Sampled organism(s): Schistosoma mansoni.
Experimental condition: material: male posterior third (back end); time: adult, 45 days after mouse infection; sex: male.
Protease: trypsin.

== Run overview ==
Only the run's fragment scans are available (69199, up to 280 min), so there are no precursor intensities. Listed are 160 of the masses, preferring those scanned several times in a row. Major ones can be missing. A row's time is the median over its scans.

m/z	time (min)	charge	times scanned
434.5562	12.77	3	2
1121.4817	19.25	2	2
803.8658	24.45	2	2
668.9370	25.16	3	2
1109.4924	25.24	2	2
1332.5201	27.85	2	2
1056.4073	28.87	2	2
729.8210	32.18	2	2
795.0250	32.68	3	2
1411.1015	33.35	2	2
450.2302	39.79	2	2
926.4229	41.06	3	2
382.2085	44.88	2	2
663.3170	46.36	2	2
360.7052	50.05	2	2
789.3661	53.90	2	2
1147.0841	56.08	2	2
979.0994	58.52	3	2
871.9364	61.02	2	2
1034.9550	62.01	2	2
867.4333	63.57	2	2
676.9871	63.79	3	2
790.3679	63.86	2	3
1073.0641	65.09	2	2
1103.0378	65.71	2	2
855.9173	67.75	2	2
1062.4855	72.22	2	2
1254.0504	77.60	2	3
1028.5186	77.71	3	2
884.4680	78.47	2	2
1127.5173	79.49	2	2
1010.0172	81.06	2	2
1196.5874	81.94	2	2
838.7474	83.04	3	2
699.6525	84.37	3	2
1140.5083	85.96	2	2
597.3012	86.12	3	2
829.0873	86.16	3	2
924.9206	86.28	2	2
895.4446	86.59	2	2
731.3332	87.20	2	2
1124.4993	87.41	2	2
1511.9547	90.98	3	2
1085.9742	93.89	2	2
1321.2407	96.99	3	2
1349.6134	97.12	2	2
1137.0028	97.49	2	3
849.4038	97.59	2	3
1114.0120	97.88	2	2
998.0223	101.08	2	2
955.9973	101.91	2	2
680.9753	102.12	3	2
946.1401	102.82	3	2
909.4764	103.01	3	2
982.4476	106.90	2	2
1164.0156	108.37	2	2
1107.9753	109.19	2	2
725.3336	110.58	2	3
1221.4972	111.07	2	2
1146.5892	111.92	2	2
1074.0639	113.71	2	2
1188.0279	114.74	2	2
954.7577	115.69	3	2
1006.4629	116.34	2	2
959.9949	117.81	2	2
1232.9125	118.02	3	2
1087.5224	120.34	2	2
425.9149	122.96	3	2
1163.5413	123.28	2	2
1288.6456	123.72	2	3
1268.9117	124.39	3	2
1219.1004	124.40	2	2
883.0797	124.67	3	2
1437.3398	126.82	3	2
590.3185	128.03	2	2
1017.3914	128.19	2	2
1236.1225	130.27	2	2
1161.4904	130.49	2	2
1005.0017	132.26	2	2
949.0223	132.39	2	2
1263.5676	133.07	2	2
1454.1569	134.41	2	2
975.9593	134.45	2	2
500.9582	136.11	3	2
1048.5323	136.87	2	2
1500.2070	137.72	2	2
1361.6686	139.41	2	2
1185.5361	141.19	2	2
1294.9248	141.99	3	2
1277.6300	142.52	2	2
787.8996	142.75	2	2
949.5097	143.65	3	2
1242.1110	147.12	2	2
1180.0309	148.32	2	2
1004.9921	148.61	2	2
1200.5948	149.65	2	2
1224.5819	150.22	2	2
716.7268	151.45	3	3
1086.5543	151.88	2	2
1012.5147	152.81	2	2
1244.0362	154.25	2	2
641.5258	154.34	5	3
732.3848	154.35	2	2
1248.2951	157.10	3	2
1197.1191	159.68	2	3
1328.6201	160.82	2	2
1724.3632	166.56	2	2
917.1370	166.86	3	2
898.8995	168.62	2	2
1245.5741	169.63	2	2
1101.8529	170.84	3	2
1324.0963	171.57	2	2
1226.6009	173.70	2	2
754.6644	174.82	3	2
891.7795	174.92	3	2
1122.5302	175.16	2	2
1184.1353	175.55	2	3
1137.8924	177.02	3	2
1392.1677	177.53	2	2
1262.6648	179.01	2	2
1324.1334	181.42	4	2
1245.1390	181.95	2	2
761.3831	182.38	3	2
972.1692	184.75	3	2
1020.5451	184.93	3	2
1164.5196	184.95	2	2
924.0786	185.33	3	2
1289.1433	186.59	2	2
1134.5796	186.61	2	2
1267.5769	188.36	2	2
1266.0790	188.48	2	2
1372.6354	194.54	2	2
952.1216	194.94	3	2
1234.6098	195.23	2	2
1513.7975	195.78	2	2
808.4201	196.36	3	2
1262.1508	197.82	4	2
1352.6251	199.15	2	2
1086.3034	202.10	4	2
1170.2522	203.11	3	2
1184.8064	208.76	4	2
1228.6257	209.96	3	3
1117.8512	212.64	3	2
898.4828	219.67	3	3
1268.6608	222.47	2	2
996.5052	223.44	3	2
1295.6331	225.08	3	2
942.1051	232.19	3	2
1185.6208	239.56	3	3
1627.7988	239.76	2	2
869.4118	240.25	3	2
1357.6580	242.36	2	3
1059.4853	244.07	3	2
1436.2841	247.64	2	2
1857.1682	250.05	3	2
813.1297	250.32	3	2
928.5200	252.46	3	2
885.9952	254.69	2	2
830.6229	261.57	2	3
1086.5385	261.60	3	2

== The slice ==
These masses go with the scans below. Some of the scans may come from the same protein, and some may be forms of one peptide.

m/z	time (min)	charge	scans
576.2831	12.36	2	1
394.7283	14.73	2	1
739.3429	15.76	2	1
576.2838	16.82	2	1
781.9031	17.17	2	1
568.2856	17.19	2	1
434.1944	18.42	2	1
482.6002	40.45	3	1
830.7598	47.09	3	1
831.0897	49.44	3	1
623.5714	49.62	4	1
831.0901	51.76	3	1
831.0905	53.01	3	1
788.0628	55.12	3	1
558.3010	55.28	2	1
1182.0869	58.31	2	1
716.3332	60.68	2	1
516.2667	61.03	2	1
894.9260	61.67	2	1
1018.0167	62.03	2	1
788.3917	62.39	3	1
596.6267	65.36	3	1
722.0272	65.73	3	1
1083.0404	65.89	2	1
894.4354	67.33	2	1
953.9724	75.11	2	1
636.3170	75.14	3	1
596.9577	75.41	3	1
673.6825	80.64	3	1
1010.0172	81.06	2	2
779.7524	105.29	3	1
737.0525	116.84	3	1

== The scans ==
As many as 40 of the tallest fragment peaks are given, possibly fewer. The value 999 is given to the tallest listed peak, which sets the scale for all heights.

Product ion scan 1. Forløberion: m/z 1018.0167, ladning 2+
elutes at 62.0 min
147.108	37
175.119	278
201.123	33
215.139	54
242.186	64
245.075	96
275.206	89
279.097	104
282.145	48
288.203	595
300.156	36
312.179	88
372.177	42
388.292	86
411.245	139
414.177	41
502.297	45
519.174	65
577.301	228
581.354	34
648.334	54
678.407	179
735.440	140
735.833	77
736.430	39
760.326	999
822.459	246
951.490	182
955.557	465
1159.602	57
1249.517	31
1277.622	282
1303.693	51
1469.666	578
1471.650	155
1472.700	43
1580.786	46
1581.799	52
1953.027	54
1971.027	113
What each peak is:
215.139	a2
275.206	y2
372.177	b3
388.292	y3
1159.602	y10
1249.517	b10
Likeliest peptide: ELEM(ox)QTKDEEVAEVLKK
Match confidence: 90%

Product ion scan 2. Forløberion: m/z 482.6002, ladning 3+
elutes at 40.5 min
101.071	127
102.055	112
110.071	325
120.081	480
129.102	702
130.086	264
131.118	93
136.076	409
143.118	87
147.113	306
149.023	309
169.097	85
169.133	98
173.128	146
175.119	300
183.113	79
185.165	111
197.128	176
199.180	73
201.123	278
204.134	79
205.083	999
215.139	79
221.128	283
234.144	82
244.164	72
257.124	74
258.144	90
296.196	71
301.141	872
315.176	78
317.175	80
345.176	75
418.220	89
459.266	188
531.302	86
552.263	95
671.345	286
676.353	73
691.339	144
What each peak is:
101.071	Imm-Q
102.055	Imm-E
129.102	y1-H2O
130.086	y1-NH3
147.113	y1
234.144	y2
676.353	y6
Likeliest peptide: LQEATVKLEEASK
Match confidence: 90%

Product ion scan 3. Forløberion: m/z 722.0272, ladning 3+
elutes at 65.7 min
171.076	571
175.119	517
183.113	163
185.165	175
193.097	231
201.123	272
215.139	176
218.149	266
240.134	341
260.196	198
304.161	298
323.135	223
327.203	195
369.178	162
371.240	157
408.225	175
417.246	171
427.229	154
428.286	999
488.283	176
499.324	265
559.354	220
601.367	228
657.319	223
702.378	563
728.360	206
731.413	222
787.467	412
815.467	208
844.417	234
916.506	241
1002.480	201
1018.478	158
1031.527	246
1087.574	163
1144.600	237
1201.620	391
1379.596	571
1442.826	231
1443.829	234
What each peak is:
240.134	b2-H2O
260.196	y2
369.178	b3-H2O
559.354	y5
787.467	y7
916.506	y8
1031.527	y9
Likeliest peptide: EKELEM(ox)QTKDEEVAEVLK
Match confidence: 90%

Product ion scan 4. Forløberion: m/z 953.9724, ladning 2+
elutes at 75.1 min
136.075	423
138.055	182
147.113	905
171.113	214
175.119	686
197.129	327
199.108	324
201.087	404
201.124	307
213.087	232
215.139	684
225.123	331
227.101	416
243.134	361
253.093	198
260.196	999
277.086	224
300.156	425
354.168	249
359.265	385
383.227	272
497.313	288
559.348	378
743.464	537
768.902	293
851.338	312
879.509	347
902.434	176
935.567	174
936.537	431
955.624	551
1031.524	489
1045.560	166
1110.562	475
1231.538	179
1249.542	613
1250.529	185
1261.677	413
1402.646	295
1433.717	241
Relative to scan 1, the neutral mass is about 128.09 Da lighter. Shared peaks include scan 1's b10. Shifted by that mass: that scan's y2 to 147.113 (y1 here), y3 to 260.196 (y2 here), y10 to 1031.524 (y9 here).
What each peak is:
147.113	y1
215.139	a2
225.123	b2-H2O
243.134	b2
260.196	y2
300.156	internal EVA
354.168	b3-H2O
359.265	y3
559.348	y5
1031.524	y9
1249.542	b10
Likeliest peptide: ELEM(ox)QTKDEEVAEVLK
Match confidence: 90%

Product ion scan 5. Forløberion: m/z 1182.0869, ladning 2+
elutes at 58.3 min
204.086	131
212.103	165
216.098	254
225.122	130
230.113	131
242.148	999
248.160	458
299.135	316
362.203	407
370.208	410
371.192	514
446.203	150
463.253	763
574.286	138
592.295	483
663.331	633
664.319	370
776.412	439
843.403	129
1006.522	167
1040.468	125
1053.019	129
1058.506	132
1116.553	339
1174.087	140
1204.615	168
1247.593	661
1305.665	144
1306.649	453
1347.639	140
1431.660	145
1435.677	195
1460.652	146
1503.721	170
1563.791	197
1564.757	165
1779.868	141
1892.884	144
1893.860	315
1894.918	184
What each peak is:
212.103	internal QT-H2O
216.098	internal TN
225.122	b2-NH3
230.113	internal QT
242.148	b2
248.160	y2
362.203	y3
370.208	b3
463.253	y4
574.286	y5-H2O
592.295	y5
663.331	y6
776.412	y7
1006.522	y9
1058.506	b19 2+
1116.553	y10-H2O
1306.649	y12
1435.677	y13
1563.791	y14
1779.868	y16
1894.918	y17
Likeliest peptide: IQQVDTDKETAQTQ(deam)LAETNTK
Match confidence: 45%
Next best: anything else, probability 55%

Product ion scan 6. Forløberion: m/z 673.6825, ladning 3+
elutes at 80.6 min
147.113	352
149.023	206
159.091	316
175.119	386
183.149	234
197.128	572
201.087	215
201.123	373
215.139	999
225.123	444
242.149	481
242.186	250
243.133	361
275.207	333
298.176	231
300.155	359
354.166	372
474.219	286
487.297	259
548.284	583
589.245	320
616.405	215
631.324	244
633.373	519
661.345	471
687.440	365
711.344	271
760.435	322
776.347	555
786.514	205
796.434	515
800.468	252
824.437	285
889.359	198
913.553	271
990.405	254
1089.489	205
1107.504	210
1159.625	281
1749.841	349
What each peak is:
147.113	y1
215.139	a2
225.123	b2-H2O
243.133	b2
275.207	y2
300.155	internal EVA
354.166	b3-H2O
474.219	internal TKDE
616.405	y5
687.440	y6
786.514	y7
824.437	y14 2+
1159.625	y10
Likeliest peptide: ELEMQTKDEEVAEVLKK
Match confidence: 99%

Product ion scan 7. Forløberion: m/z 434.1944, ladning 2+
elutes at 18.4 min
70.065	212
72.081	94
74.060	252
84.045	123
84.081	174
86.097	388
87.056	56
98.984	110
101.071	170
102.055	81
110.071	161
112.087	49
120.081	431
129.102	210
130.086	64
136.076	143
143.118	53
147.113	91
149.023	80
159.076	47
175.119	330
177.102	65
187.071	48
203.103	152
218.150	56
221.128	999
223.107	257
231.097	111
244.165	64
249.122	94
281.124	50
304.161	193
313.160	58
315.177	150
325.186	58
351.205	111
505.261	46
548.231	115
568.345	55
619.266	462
What each peak is:
74.060	a1
84.045	Imm-E-H2O
102.055	Imm-E
112.087	Imm-R-NH3
120.081	Imm-F
159.076	internal AD-CO
175.119	y1
187.071	internal AD
221.128	a2
249.122	b2
304.161	y2
548.231	y4
619.266	y5
Likeliest peptide: TFADEER
Match confidence: 98%

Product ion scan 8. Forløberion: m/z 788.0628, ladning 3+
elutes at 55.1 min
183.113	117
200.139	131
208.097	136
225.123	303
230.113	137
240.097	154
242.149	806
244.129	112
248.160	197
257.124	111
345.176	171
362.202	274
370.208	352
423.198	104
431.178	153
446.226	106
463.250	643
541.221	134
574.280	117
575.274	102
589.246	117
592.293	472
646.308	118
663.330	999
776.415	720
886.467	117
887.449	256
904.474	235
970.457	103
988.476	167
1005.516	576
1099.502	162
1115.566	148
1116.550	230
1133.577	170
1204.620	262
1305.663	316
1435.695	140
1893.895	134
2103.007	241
What each peak is:
225.123	b2-NH3
230.113	internal QT
242.149	b2
244.129	internal DK
248.160	y2
257.124	internal QQ
345.176	y3-NH3
362.202	y3
370.208	b3
431.178	internal VDTD
446.226	y4-NH3
463.250	y4
574.280	y5-H2O
592.293	y5
646.308	y6-NH3
663.330	y6
776.415	y7
886.467	y8-H2O
887.449	y8-NH3
904.474	y8
1005.516	y9
1115.566	y10-H2O
1116.550	y10-NH3
1133.577	y10
1204.620	y11
1305.663	y12
1893.895	y17
2103.007	y19-H2O
Likeliest peptide: IQQVDTDKETAQTQLAETNTK
Match confidence: 99%

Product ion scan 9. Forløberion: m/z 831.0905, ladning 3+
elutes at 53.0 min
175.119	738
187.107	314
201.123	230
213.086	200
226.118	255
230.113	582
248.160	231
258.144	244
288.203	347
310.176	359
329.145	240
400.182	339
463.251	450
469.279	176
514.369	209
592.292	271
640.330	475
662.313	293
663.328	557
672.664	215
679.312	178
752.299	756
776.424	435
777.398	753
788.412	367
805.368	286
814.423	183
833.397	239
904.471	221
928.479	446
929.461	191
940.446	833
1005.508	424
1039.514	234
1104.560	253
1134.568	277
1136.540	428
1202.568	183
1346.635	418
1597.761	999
Relative to scan 8, this peptide measures about 129.08 Da heavier. Recurring here: scan 8's y2, y4, y5, y6, y7, y8 and y9.
What each peak is:
248.160	y2
463.251	y4
469.279	internal IQQV
592.292	y5
663.328	y6
776.424	y7
904.471	y8
928.479	b8
1005.508	y9
1134.568	y10
Likeliest peptide: KIQQVDTDKETAQ(deam)TQLAETNTK
Match confidence: 50%
Next best: KIQ(deam)QVDTDKETAQTQLAETNTK, probability 10%; KIQQ(deam)VDTDKETAQTQLAETNTK, probability 10%; KIQQVDTDKETAQTQLAETNTK as its M+1 isotope, probability 10%

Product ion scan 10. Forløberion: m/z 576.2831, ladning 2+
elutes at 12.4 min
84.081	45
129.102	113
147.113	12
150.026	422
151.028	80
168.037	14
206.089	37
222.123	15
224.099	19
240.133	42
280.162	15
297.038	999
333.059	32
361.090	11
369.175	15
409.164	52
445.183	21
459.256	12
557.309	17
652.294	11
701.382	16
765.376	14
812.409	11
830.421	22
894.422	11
What each peak is:
84.081	Imm-K-NH3
129.102	y1-H2O
147.113	y1
240.133	b2-H2O
369.175	b3-H2O
459.256	y4-CH4SO
652.294	y5
701.382	y6-CH4SO
765.376	y6
830.421	y7-CH4SO
894.422	y7
Likeliest peptide: EKELEM(ox)QTK
Match confidence: 90%

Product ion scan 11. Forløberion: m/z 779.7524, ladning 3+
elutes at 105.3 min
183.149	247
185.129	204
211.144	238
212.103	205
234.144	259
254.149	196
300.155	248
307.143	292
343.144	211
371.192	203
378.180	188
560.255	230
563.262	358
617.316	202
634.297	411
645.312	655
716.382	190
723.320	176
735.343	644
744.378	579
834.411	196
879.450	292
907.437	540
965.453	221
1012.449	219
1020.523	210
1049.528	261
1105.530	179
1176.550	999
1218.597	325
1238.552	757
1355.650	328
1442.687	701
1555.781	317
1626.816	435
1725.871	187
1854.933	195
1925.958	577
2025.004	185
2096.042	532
What each peak is:
234.144	y2
300.155	internal VAE
371.192	internal AVAE
634.297	y6
1218.597	y11
1355.650	y12
1442.687	y13
1555.781	y14
1626.816	y15
1725.871	y16
1854.933	y17
1925.958	y18
2025.004	y19
2096.042	y20
Likeliest peptide: KLAVAEVALSHAEDRIEAAESK
Match confidence: 98%

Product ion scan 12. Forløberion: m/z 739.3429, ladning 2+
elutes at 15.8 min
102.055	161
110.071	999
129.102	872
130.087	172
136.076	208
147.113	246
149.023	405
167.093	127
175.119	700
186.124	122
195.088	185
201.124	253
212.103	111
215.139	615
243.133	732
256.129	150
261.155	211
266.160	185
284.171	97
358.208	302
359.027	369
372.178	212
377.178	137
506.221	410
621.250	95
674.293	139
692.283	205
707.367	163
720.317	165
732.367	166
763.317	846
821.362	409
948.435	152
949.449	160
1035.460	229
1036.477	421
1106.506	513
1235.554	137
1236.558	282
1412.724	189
What each peak is:
102.055	Imm-E
175.119	y1
215.139	a2
243.133	b2
372.178	b3
377.178	y3
506.221	y4
621.250	y5
674.293	y12-NH3 2+
692.283	y6
763.317	y7
948.435	y8
1035.460	y9
1106.506	y10
1235.554	y11
Likeliest peptide: LEEASK(cam)AADESDR
Match confidence: 90%

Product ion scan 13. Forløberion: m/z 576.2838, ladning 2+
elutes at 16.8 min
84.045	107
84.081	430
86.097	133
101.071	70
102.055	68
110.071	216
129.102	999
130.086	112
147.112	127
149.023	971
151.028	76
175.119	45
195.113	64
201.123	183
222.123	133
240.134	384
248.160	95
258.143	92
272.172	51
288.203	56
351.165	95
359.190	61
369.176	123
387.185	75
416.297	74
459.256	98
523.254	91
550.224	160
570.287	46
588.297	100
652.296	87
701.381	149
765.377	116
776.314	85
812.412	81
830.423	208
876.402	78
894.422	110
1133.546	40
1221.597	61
The same precursor as scan 10, but 4 min later. Recurring here: scan 10's y1, y5, y6 and y7.
What each peak is:
84.045	Imm-E-H2O
84.081	Imm-K-NH3
86.097	Imm-L/I
101.071	Imm-Q
102.055	a1
129.102	y1-H2O
130.086	y1-NH3
147.112	y1
240.134	b2-H2O
248.160	y2
258.143	b2
359.190	a3
369.176	b3-H2O
387.185	b3
459.256	y4-CH4SO
523.254	y4
588.297	y5-CH4SO
652.296	y5
701.381	y6-CH4SO
765.377	y6
830.423	y7-CH4SO
876.402	y7-H2O
894.422	y7
Likeliest peptide: EKELEM(ox)QTK
Match confidence: 99%

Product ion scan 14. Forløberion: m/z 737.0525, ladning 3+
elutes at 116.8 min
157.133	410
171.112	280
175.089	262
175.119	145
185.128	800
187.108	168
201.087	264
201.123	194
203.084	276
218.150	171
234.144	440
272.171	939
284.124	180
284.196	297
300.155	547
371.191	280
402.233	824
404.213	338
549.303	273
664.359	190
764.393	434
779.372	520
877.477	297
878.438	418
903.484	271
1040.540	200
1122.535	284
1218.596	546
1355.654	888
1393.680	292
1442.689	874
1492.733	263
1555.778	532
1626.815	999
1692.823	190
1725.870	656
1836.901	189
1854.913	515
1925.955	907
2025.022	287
Relative to scan 11, this peptide measures about 128.10 Da lighter. Recurring here: that scan's y12, y13, y14, y15, y16, y17, y18 and y19.
What each peak is:
157.133	a2
171.112	internal AV
185.128	b2
201.087	internal AE
201.123	internal LS
234.144	y2
284.196	b3
300.155	internal VAE
371.191	internal AVAE
903.484	y8
1218.596	y11
1355.654	y12
1442.689	y13
1555.778	y14
1626.815	y15
1725.870	y16
1836.901	y17-H2O
1854.913	y17
1925.955	y18
2025.022	y19
Likeliest peptide: LAVAEVALSHAEDRIEAAESK
Match confidence: 99%

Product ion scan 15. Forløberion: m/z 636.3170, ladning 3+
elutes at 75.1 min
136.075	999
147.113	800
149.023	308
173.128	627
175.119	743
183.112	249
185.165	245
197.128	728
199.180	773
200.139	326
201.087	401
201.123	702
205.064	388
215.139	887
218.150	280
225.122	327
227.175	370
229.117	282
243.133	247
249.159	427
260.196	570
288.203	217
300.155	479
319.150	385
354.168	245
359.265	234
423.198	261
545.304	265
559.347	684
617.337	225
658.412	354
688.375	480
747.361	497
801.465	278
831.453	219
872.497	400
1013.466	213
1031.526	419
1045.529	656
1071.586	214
The same neutral mass as scan 4, in a different charge state and at about the same time. Shared peaks include that scan's b2, y1, y2, y3, y5 and y9.
What each peak is:
147.113	y1
215.139	a2
225.122	b2-H2O
243.133	b2
260.196	y2
300.155	internal EVA
354.168	b3-H2O
359.265	y3
559.347	y5
658.412	y6
1031.526	y9
Likeliest peptide: ELEM(ox)QTKDEEVAEVLK
Match confidence: 90%

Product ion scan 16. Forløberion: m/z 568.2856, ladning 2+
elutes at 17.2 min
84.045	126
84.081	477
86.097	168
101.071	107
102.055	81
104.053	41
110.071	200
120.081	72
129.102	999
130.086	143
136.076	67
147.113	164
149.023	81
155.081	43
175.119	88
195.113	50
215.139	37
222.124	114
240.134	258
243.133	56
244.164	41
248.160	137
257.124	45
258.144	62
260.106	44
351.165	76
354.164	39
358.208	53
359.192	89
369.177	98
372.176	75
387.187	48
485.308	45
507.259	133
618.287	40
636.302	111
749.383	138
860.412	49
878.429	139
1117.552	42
Relative to scan 10, this peptide measures about 15.99 Da lighter. The peaks in common include scan 10's y1. Moved by the same mass: that scan's y5 to 636.302, y6 to 749.383, y7 to 878.429.
What each peak is:
84.045	Imm-E-H2O
84.081	Imm-K-NH3
86.097	Imm-L/I
101.071	Imm-Q
102.055	a1
104.053	Imm-M
129.102	y1-H2O
130.086	y1-NH3
147.113	y1
215.139	internal EL-CO
240.134	b2-H2O
243.133	internal EL
248.160	y2
258.144	b2
260.106	internal MQ
354.164	internal ELE-H2O
358.208	y3-H2O
359.192	a3
369.177	b3-H2O
372.176	internal ELE
387.187	b3
507.259	y4
618.287	y5-H2O
636.302	y5
749.383	y6
860.412	y7-H2O
878.429	y7
Likeliest peptide: EKELEMQTK
Match confidence: 99%

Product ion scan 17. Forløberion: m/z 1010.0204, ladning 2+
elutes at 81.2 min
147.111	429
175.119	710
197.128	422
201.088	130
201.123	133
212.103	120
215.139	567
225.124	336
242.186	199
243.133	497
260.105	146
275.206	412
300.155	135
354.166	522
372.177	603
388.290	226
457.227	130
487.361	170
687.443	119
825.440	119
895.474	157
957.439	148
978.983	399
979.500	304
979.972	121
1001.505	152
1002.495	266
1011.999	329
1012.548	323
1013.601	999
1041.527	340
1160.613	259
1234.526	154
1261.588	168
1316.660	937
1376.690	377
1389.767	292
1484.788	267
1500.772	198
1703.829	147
The same neutral mass as scan 6, in a different charge state. Shared peaks include that scan's b2, y1, y2 and y6.
What each peak is:
147.111	y1
215.139	a2
225.124	b2-H2O
243.133	b2
275.206	y2
300.155	internal EVA
354.166	b3-H2O
372.177	b3
388.290	y3
487.361	y4
687.443	y6
957.439	b8-H2O
1001.505	parent-NH3 2+
Likeliest peptide: ELEMQTKDEEVAEVLKK
Match confidence: 90%

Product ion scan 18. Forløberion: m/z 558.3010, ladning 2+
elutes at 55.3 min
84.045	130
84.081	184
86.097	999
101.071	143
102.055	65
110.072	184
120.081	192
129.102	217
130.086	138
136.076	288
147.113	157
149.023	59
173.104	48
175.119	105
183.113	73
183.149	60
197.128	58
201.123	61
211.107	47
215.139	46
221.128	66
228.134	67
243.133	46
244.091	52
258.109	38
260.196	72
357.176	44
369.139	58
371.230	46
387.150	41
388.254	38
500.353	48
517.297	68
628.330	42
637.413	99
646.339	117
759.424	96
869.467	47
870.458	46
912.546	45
What each peak is:
84.045	Imm-E-H2O
84.081	Imm-K-NH3
86.097	Imm-L/I
101.071	Imm-Q
102.055	Imm-E
129.102	y1-H2O
130.086	y1-NH3
147.113	y1
211.107	b2-NH3
215.139	internal Q(deam)L-CO
228.134	b2
243.133	internal Q(deam)L
244.091	internal NQ(deam)
258.109	internal EQ
260.196	y2
357.176	b3
369.139	internal EEQ-H2O
371.230	y3-NH3
387.150	internal EEQ
388.254	y3
517.297	y4
628.330	y5-H2O
646.339	y5
759.424	y6
870.458	y7-H2O
Likeliest peptide: INQ(deam)LEEQLK
Match confidence: 75%
Next best: IN(deam)QLEEQLK, probability 20%

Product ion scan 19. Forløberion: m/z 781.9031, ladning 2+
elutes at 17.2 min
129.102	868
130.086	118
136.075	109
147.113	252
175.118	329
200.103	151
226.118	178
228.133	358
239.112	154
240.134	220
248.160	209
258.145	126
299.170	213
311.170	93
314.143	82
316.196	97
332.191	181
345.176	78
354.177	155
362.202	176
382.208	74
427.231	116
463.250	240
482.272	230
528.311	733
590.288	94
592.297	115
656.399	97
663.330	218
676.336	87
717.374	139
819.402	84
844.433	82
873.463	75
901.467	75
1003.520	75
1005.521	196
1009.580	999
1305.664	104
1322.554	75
Relative to scan 8, the neutral mass is about 799.37 Da lighter. Recurring here: that scan's y2, y3, y4, y5, y6, y9 and y12.
What each peak is:
129.102	y1-H2O
130.086	y1-NH3
147.113	y1
240.134	b2-H2O
248.160	y2
258.145	b2
345.176	y3-NH3
362.202	y3
463.250	y4
592.297	y5
663.330	y6
1005.521	y9
1305.664	y12
Likeliest peptide: KETAQTQLAETNTK
Match confidence: 99%

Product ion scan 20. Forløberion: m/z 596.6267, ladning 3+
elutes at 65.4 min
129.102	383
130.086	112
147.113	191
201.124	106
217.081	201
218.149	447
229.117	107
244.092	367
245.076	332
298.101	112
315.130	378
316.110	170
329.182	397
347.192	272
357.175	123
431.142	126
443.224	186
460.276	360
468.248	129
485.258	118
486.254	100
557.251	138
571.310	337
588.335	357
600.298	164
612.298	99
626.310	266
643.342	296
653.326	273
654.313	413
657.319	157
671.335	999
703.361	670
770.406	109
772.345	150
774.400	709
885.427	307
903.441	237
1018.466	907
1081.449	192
What each peak is:
129.102	y1-H2O
130.086	y1-NH3
147.113	y1
201.124	a2
217.081	internal DE-CO
218.149	y2
229.117	b2
244.092	internal EN
245.076	internal DE
315.130	internal ENA
329.182	y3-H2O
347.192	y3
357.175	internal DQL
431.142	internal DEAD
443.224	internal KENA
460.276	y4
468.248	b4-H2O
486.254	b4
571.310	y5-NH3
588.335	y5
600.298	b5
643.342	a6
653.326	b6-H2O
654.313	b6-NH3
671.335	b6
703.361	y6
770.406	b7
774.400	y7
885.427	b8
903.441	y8
1018.466	y9
Likeliest peptide: LDKENAVDEADQLEAK
Match confidence: 99%

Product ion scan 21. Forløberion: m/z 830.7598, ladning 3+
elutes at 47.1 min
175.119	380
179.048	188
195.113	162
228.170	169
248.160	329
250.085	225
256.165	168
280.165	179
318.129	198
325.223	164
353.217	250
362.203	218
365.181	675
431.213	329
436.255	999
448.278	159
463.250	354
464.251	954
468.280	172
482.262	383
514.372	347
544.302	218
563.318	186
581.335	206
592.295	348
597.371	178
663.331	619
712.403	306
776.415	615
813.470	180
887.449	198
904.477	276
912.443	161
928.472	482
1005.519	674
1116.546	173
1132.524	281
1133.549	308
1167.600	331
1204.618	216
Relative to scan 8, the neutral mass is about 128.09 Da heavier. The peaks in common include that scan's y3, y4, y5, y6, y7, y8, y9 and y11.
What each peak is:
248.160	y2
353.217	b3-NH3
362.203	y3
463.250	y4
592.295	y5
597.371	b5
663.331	y6
712.403	b6
776.415	y7
887.449	y8-NH3
904.477	y8
928.472	b8
1005.519	y9
1116.546	y10-NH3
1167.600	b10-H2O
1204.618	y11
Likeliest peptide: KIQQVDTDKETAQTQLAETNTK
Match confidence: 99%

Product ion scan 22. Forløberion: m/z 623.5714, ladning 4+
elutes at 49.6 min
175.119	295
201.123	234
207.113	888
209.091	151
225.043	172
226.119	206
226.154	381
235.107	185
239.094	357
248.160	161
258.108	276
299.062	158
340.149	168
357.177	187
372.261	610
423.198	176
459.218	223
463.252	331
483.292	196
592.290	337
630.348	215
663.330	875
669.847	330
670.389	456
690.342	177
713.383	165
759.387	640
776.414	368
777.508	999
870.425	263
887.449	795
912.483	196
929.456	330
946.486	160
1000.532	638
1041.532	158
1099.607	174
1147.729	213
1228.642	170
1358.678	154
What each peak is:
248.160	y2
357.177	internal QQ(deam)V
463.252	y4
592.290	y5
663.330	y6
713.383	b6
759.387	y7-NH3
776.414	y7
887.449	y8-NH3
929.456	b8
1358.678	b12
Likeliest peptide: KIQQ(deam)VDTDKETAQTQLAETNTK
Match confidence: 45%
Next best: KIQ(deam)QVDTDKETAQTQLAETNTK, probability 40%; anything else, probability 15%

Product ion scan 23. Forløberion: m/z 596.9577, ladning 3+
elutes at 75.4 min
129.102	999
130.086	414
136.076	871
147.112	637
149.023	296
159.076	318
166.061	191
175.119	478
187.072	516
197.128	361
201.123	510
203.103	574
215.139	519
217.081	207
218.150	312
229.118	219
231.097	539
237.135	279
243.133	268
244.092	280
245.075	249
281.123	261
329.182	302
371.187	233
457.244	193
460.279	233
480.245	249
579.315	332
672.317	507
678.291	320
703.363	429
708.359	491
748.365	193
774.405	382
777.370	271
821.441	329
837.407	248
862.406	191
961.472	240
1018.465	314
Relative to scan 20, this peptide measures about 0.99 Da heavier. Recurring here: scan 20's b2, y1, y2, y4, y6, y7 and y9. Moved by the same mass: that scan's b6 to 672.317.
What each peak is:
129.102	y1-H2O
130.086	y1-NH3
147.112	y1
201.123	a2
218.150	y2
229.118	b2
329.182	y3-H2O
460.279	y4
672.317	b6
703.363	y6
774.405	y7
1018.465	y9
Likeliest peptide: LDKEN(deam)AVDEADQLEAK
Match confidence: 85%
Next best: anything else, probability 15%

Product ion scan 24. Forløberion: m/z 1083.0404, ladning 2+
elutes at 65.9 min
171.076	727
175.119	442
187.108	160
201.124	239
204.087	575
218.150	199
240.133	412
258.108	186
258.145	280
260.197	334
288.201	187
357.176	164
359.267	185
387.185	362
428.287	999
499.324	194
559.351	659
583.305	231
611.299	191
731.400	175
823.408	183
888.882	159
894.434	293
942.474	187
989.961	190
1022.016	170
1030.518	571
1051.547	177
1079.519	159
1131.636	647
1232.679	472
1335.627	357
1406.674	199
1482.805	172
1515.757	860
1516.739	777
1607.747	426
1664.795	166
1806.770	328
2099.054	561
What each peak is:
240.133	b2-H2O
258.145	b2
260.197	y2
359.267	y3
387.185	b3
559.351	y5
611.299	b5-H2O
1664.795	y14
Likeliest peptide: EKELEM(ox)QTKDEEVAEVLK as its M+1 isotope
Match confidence: 90%

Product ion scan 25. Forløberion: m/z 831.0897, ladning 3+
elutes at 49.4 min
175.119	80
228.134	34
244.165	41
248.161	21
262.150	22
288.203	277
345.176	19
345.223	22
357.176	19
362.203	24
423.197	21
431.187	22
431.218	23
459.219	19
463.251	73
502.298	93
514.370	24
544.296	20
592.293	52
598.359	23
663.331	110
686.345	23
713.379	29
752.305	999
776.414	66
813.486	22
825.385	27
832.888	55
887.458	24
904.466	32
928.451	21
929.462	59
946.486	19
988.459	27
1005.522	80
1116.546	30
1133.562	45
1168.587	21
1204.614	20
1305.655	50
What each peak is:
248.161	y2
345.176	y3-NH3
357.176	internal QQ(deam)V
362.203	y3
463.251	y4
592.293	y5
598.359	b5
663.331	y6
713.379	b6
776.414	y7
887.458	y8-NH3
904.466	y8
929.462	b8
988.459	y18-NH3 2+
1005.522	y9
1116.546	y10-NH3
1133.562	y10
1168.587	b10-H2O
1204.614	y11
1305.655	y12
Likeliest peptide: KIQQ(deam)VDTDKETAQTQLAETNTK
Match confidence: 50%
Next best: KIQ(deam)QVDTDKETAQTQLAETNTK, probability 45%

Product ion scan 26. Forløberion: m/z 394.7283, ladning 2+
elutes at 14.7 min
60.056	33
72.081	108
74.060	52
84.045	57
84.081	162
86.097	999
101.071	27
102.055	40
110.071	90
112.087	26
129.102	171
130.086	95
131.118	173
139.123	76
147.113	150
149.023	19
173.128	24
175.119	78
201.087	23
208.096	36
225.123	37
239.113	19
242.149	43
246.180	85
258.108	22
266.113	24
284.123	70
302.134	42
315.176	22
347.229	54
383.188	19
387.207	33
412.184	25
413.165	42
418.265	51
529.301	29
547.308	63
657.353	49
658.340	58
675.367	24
What each peak is:
72.081	Imm-V
74.060	Imm-T
84.045	Imm-E-H2O
84.081	Imm-K-NH3
86.097	Imm-L/I
101.071	Imm-Q
102.055	Imm-E
129.102	y1-H2O
130.086	y1-NH3
147.113	y1
201.087	internal EA
225.123	b2-NH3
242.149	b2
246.180	y2
258.108	internal QE
284.123	internal EAT-H2O
302.134	internal EAT
347.229	y3
418.265	y4
529.301	y5-H2O
547.308	y5
657.353	y6-H2O
658.340	y6-NH3
675.367	y6
Likeliest peptide: LQEATVK
Match confidence: 99%

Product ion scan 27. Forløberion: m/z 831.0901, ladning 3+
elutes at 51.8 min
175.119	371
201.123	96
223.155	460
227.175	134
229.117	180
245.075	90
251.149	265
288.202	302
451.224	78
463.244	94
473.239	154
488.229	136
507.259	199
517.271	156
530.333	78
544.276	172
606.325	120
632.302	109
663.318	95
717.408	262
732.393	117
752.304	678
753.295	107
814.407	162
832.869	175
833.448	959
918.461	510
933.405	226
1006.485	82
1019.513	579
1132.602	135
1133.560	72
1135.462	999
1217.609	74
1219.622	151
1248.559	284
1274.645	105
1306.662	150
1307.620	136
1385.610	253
What each peak is: no ion series assigned
Likeliest peptide: unassigned

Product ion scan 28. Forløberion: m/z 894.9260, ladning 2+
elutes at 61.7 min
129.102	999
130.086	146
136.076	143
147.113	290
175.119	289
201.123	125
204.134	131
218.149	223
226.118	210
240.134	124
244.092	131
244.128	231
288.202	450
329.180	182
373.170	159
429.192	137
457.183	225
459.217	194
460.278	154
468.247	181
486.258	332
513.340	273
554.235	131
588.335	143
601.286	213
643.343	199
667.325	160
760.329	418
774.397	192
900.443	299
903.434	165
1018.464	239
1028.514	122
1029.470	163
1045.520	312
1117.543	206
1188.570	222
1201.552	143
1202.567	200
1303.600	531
The same neutral mass as scan 23, at another charge, but 14 min earlier. Shared peaks include scan 23's y1, y2, y4, y7 and y9.
What each peak is:
129.102	y1-H2O
130.086	y1-NH3
147.113	y1
201.123	a2
218.149	y2
329.180	y3-H2O
373.170	internal DKE
460.278	y4
468.247	b4-H2O
486.258	b4
588.335	y5
601.286	b5
774.397	y7
903.434	y8
1018.464	y9
1117.543	y10
1188.570	y11
1303.600	y12
Likeliest peptide: LDKEN(deam)AVDEADQLEAK
Match confidence: 99%

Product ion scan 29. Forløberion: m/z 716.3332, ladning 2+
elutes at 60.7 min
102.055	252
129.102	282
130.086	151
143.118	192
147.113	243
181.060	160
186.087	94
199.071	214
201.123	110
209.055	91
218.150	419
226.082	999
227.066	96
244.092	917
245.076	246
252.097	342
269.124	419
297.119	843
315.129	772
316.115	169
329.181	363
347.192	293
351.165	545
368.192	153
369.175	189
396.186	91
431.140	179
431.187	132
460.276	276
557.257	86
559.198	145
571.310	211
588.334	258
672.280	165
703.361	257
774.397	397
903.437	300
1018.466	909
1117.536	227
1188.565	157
Against scan 20, this peptide measures about 356.21 Da lighter. Shared peaks include scan 20's y2, y3, y4, y5, y6, y7, y8 and y9. Shifted by that mass: scan 20's b5 to 244.092 (b2 here), b6 to 315.129 (b3 here).
What each peak is:
102.055	a1
129.102	y1-H2O
130.086	y1-NH3
147.113	y1
186.087	internal NA
201.123	y2-NH3
218.150	y2
226.082	b2-H2O
227.066	b2-NH3
244.092	b2
245.076	internal DE
297.119	b3-H2O
315.129	b3
316.115	internal DEA
329.181	y3-H2O
347.192	y3
396.186	b4-H2O
431.140	internal DEAD
460.276	y4
571.310	y5-NH3
588.334	y5
703.361	y6
774.397	y7
903.437	y8
1018.466	y9
1117.536	y10
1188.565	y11
Likeliest peptide: ENAVDEADQLEAK
Match confidence: 99%

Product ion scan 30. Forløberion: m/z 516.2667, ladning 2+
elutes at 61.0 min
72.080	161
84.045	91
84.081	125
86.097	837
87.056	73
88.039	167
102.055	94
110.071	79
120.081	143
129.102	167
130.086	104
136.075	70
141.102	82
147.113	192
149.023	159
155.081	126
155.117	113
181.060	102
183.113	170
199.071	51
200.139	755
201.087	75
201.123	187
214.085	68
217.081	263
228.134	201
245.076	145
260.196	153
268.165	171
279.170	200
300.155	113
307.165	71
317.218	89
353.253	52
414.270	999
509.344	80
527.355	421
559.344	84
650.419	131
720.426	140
Relative to scan 15, this peptide measures about 875.41 Da lighter. Recurring here: that scan's y1, y2 and y5.
What each peak is:
72.080	Imm-V
84.045	Imm-E-H2O
84.081	Imm-K-NH3
86.097	Imm-L/I
88.039	a1
102.055	Imm-E
129.102	y1-H2O
130.086	y1-NH3
147.113	y1
217.081	a2
245.076	b2
260.196	y2
300.155	internal EVA
559.344	y5
Likeliest peptide: DEEVAEVLK
Match confidence: 99%

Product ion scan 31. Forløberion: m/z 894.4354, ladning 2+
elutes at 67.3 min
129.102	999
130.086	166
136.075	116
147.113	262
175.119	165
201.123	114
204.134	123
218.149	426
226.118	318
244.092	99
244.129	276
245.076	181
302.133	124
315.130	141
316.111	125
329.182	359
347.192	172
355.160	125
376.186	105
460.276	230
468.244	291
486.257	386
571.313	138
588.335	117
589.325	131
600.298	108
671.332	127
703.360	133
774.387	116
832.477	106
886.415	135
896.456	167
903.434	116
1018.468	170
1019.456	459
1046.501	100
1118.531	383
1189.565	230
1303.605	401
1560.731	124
Same neutral mass as scan 20, in a different charge state, but 2 min later. The peaks in common include scan 20's y1, y2, y3, y4, y5, y6, y8 and y9.
What each peak is:
129.102	y1-H2O
130.086	y1-NH3
147.113	y1
201.123	a2
218.149	y2
244.092	internal EN
244.129	internal DK
245.076	internal DE
315.130	internal ENA
316.111	internal DEA
329.182	y3-H2O
347.192	y3
460.276	y4
468.244	b4-H2O
486.257	b4
571.313	y5-NH3
588.335	y5
600.298	b5
671.332	b6
703.360	y6
886.415	y8-NH3
903.434	y8
1018.468	y9
Likeliest peptide: LDKENAVDEADQLEAK
Match confidence: 99%

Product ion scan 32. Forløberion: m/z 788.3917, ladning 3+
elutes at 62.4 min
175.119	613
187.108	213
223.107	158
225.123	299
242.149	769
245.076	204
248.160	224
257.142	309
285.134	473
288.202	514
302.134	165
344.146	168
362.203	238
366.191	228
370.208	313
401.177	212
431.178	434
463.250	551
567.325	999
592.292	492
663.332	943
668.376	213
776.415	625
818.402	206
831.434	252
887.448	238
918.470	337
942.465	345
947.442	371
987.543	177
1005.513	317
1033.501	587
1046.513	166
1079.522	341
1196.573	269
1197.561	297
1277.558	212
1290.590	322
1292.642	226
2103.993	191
What each peak is:
225.123	b2-NH3
242.149	b2
248.160	y2
302.134	internal ETA
362.203	y3
370.208	b3
431.178	internal VDTD
463.250	y4
592.292	y5
663.332	y6
776.415	y7
887.448	y8-NH3
1005.513	y9
2103.993	y19-NH3
Likeliest peptide: IQQVDTDKETAQTQLAETNTK as its M+1 isotope
Match confidence: 85%
Next best: anything else, probability 15%

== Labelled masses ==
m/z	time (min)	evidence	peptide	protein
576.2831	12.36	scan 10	EKELEM(ox)QTK	Tropomyosin-2 (P42638)
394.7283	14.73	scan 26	LQEATVK	Tropomyosin-2 (P42638)
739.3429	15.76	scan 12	LEEASK(cam)AADESDR	Tropomyosin-2 (P42638)
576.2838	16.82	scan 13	EKELEM(ox)QTK	Tropomyosin-2 (P42638)
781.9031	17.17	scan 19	KETAQTQLAETNTK	Tropomyosin-2 (P42638)
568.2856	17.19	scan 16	EKELEMQTK	Tropomyosin-2 (P42638)
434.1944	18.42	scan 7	TFADEER	Tropomyosin-2 (P42638)
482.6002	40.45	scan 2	LQEATVKLEEASK	Tropomyosin-2 (P42638)
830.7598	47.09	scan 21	KIQQVDTDKETAQTQLAETNTK	Tropomyosin-2 (P42638)
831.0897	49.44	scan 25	KIQQ(deam)VDTDKETAQTQLAETNTK (site uncertain)	Tropomyosin-2 (P42638)
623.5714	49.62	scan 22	KIQQ(deam)VDTDKETAQTQLAETNTK (site uncertain)	Tropomyosin-2 (P42638)
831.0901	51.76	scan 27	unknown	-
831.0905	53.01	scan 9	KIQQVDTDKETAQ(deam)TQLAETNTK (modification uncertain)	Tropomyosin-2 (P42638)
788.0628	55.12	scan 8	IQQVDTDKETAQTQLAETNTK	Tropomyosin-2 (P42638)
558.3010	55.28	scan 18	INQ(deam)LEEQLK (site uncertain)	Tropomyosin-2 (P42638)
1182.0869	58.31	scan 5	IQQVDTDKETAQTQ(deam)LAETNTK (only a guess)	Tropomyosin-2 (P42638), if the peptide is right
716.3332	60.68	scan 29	ENAVDEADQLEAK	Tropomyosin-2 (P42638)
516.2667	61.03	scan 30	DEEVAEVLK	Tropomyosin-2 (P42638)
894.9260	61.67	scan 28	LDKEN(deam)AVDEADQLEAK	Tropomyosin-2 (P42638)
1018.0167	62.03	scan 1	ELEM(ox)QTKDEEVAEVLKK	Tropomyosin-2 (P42638)
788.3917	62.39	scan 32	IQQVDTDKETAQTQLAETNTK as its M+1 isotope	Tropomyosin-2 (P42638)
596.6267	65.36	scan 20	LDKENAVDEADQLEAK	Tropomyosin-2 (P42638)
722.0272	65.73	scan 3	EKELEM(ox)QTKDEEVAEVLK	Tropomyosin-2 (P42638)
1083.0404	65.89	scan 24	EKELEM(ox)QTKDEEVAEVLK as its M+1 isotope	Tropomyosin-2 (P42638)
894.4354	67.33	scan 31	LDKENAVDEADQLEAK	Tropomyosin-2 (P42638)
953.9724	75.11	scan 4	ELEM(ox)QTKDEEVAEVLK	Tropomyosin-2 (P42638)
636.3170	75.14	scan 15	ELEM(ox)QTKDEEVAEVLK	Tropomyosin-2 (P42638)
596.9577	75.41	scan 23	LDKEN(deam)AVDEADQLEAK	Tropomyosin-2 (P42638)
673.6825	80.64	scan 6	ELEMQTKDEEVAEVLKK	Tropomyosin-2 (P42638)
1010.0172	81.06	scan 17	ELEMQTKDEEVAEVLKK	Tropomyosin-2 (P42638)
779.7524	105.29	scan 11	KLAVAEVALSHAEDRIEAAESK	a variant or close relative of Tropomyosin-2 (P42638)
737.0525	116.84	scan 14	LAVAEVALSHAEDRIEAAESK	a variant or close relative of Tropomyosin-2 (P42638)

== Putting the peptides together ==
- Scans 1, 2, 3, 4, 6, 7, 8, 9, 10, 11, 12, 13, 14, 15, 16, 17, 18, 19, 20, 21, 22, 23, 24, 25, 26, 28, 29, 30, 31 and 32: 17 peptides of Tropomyosin-2 (P42638) or of its close relatives. Scan 5 may belong here too.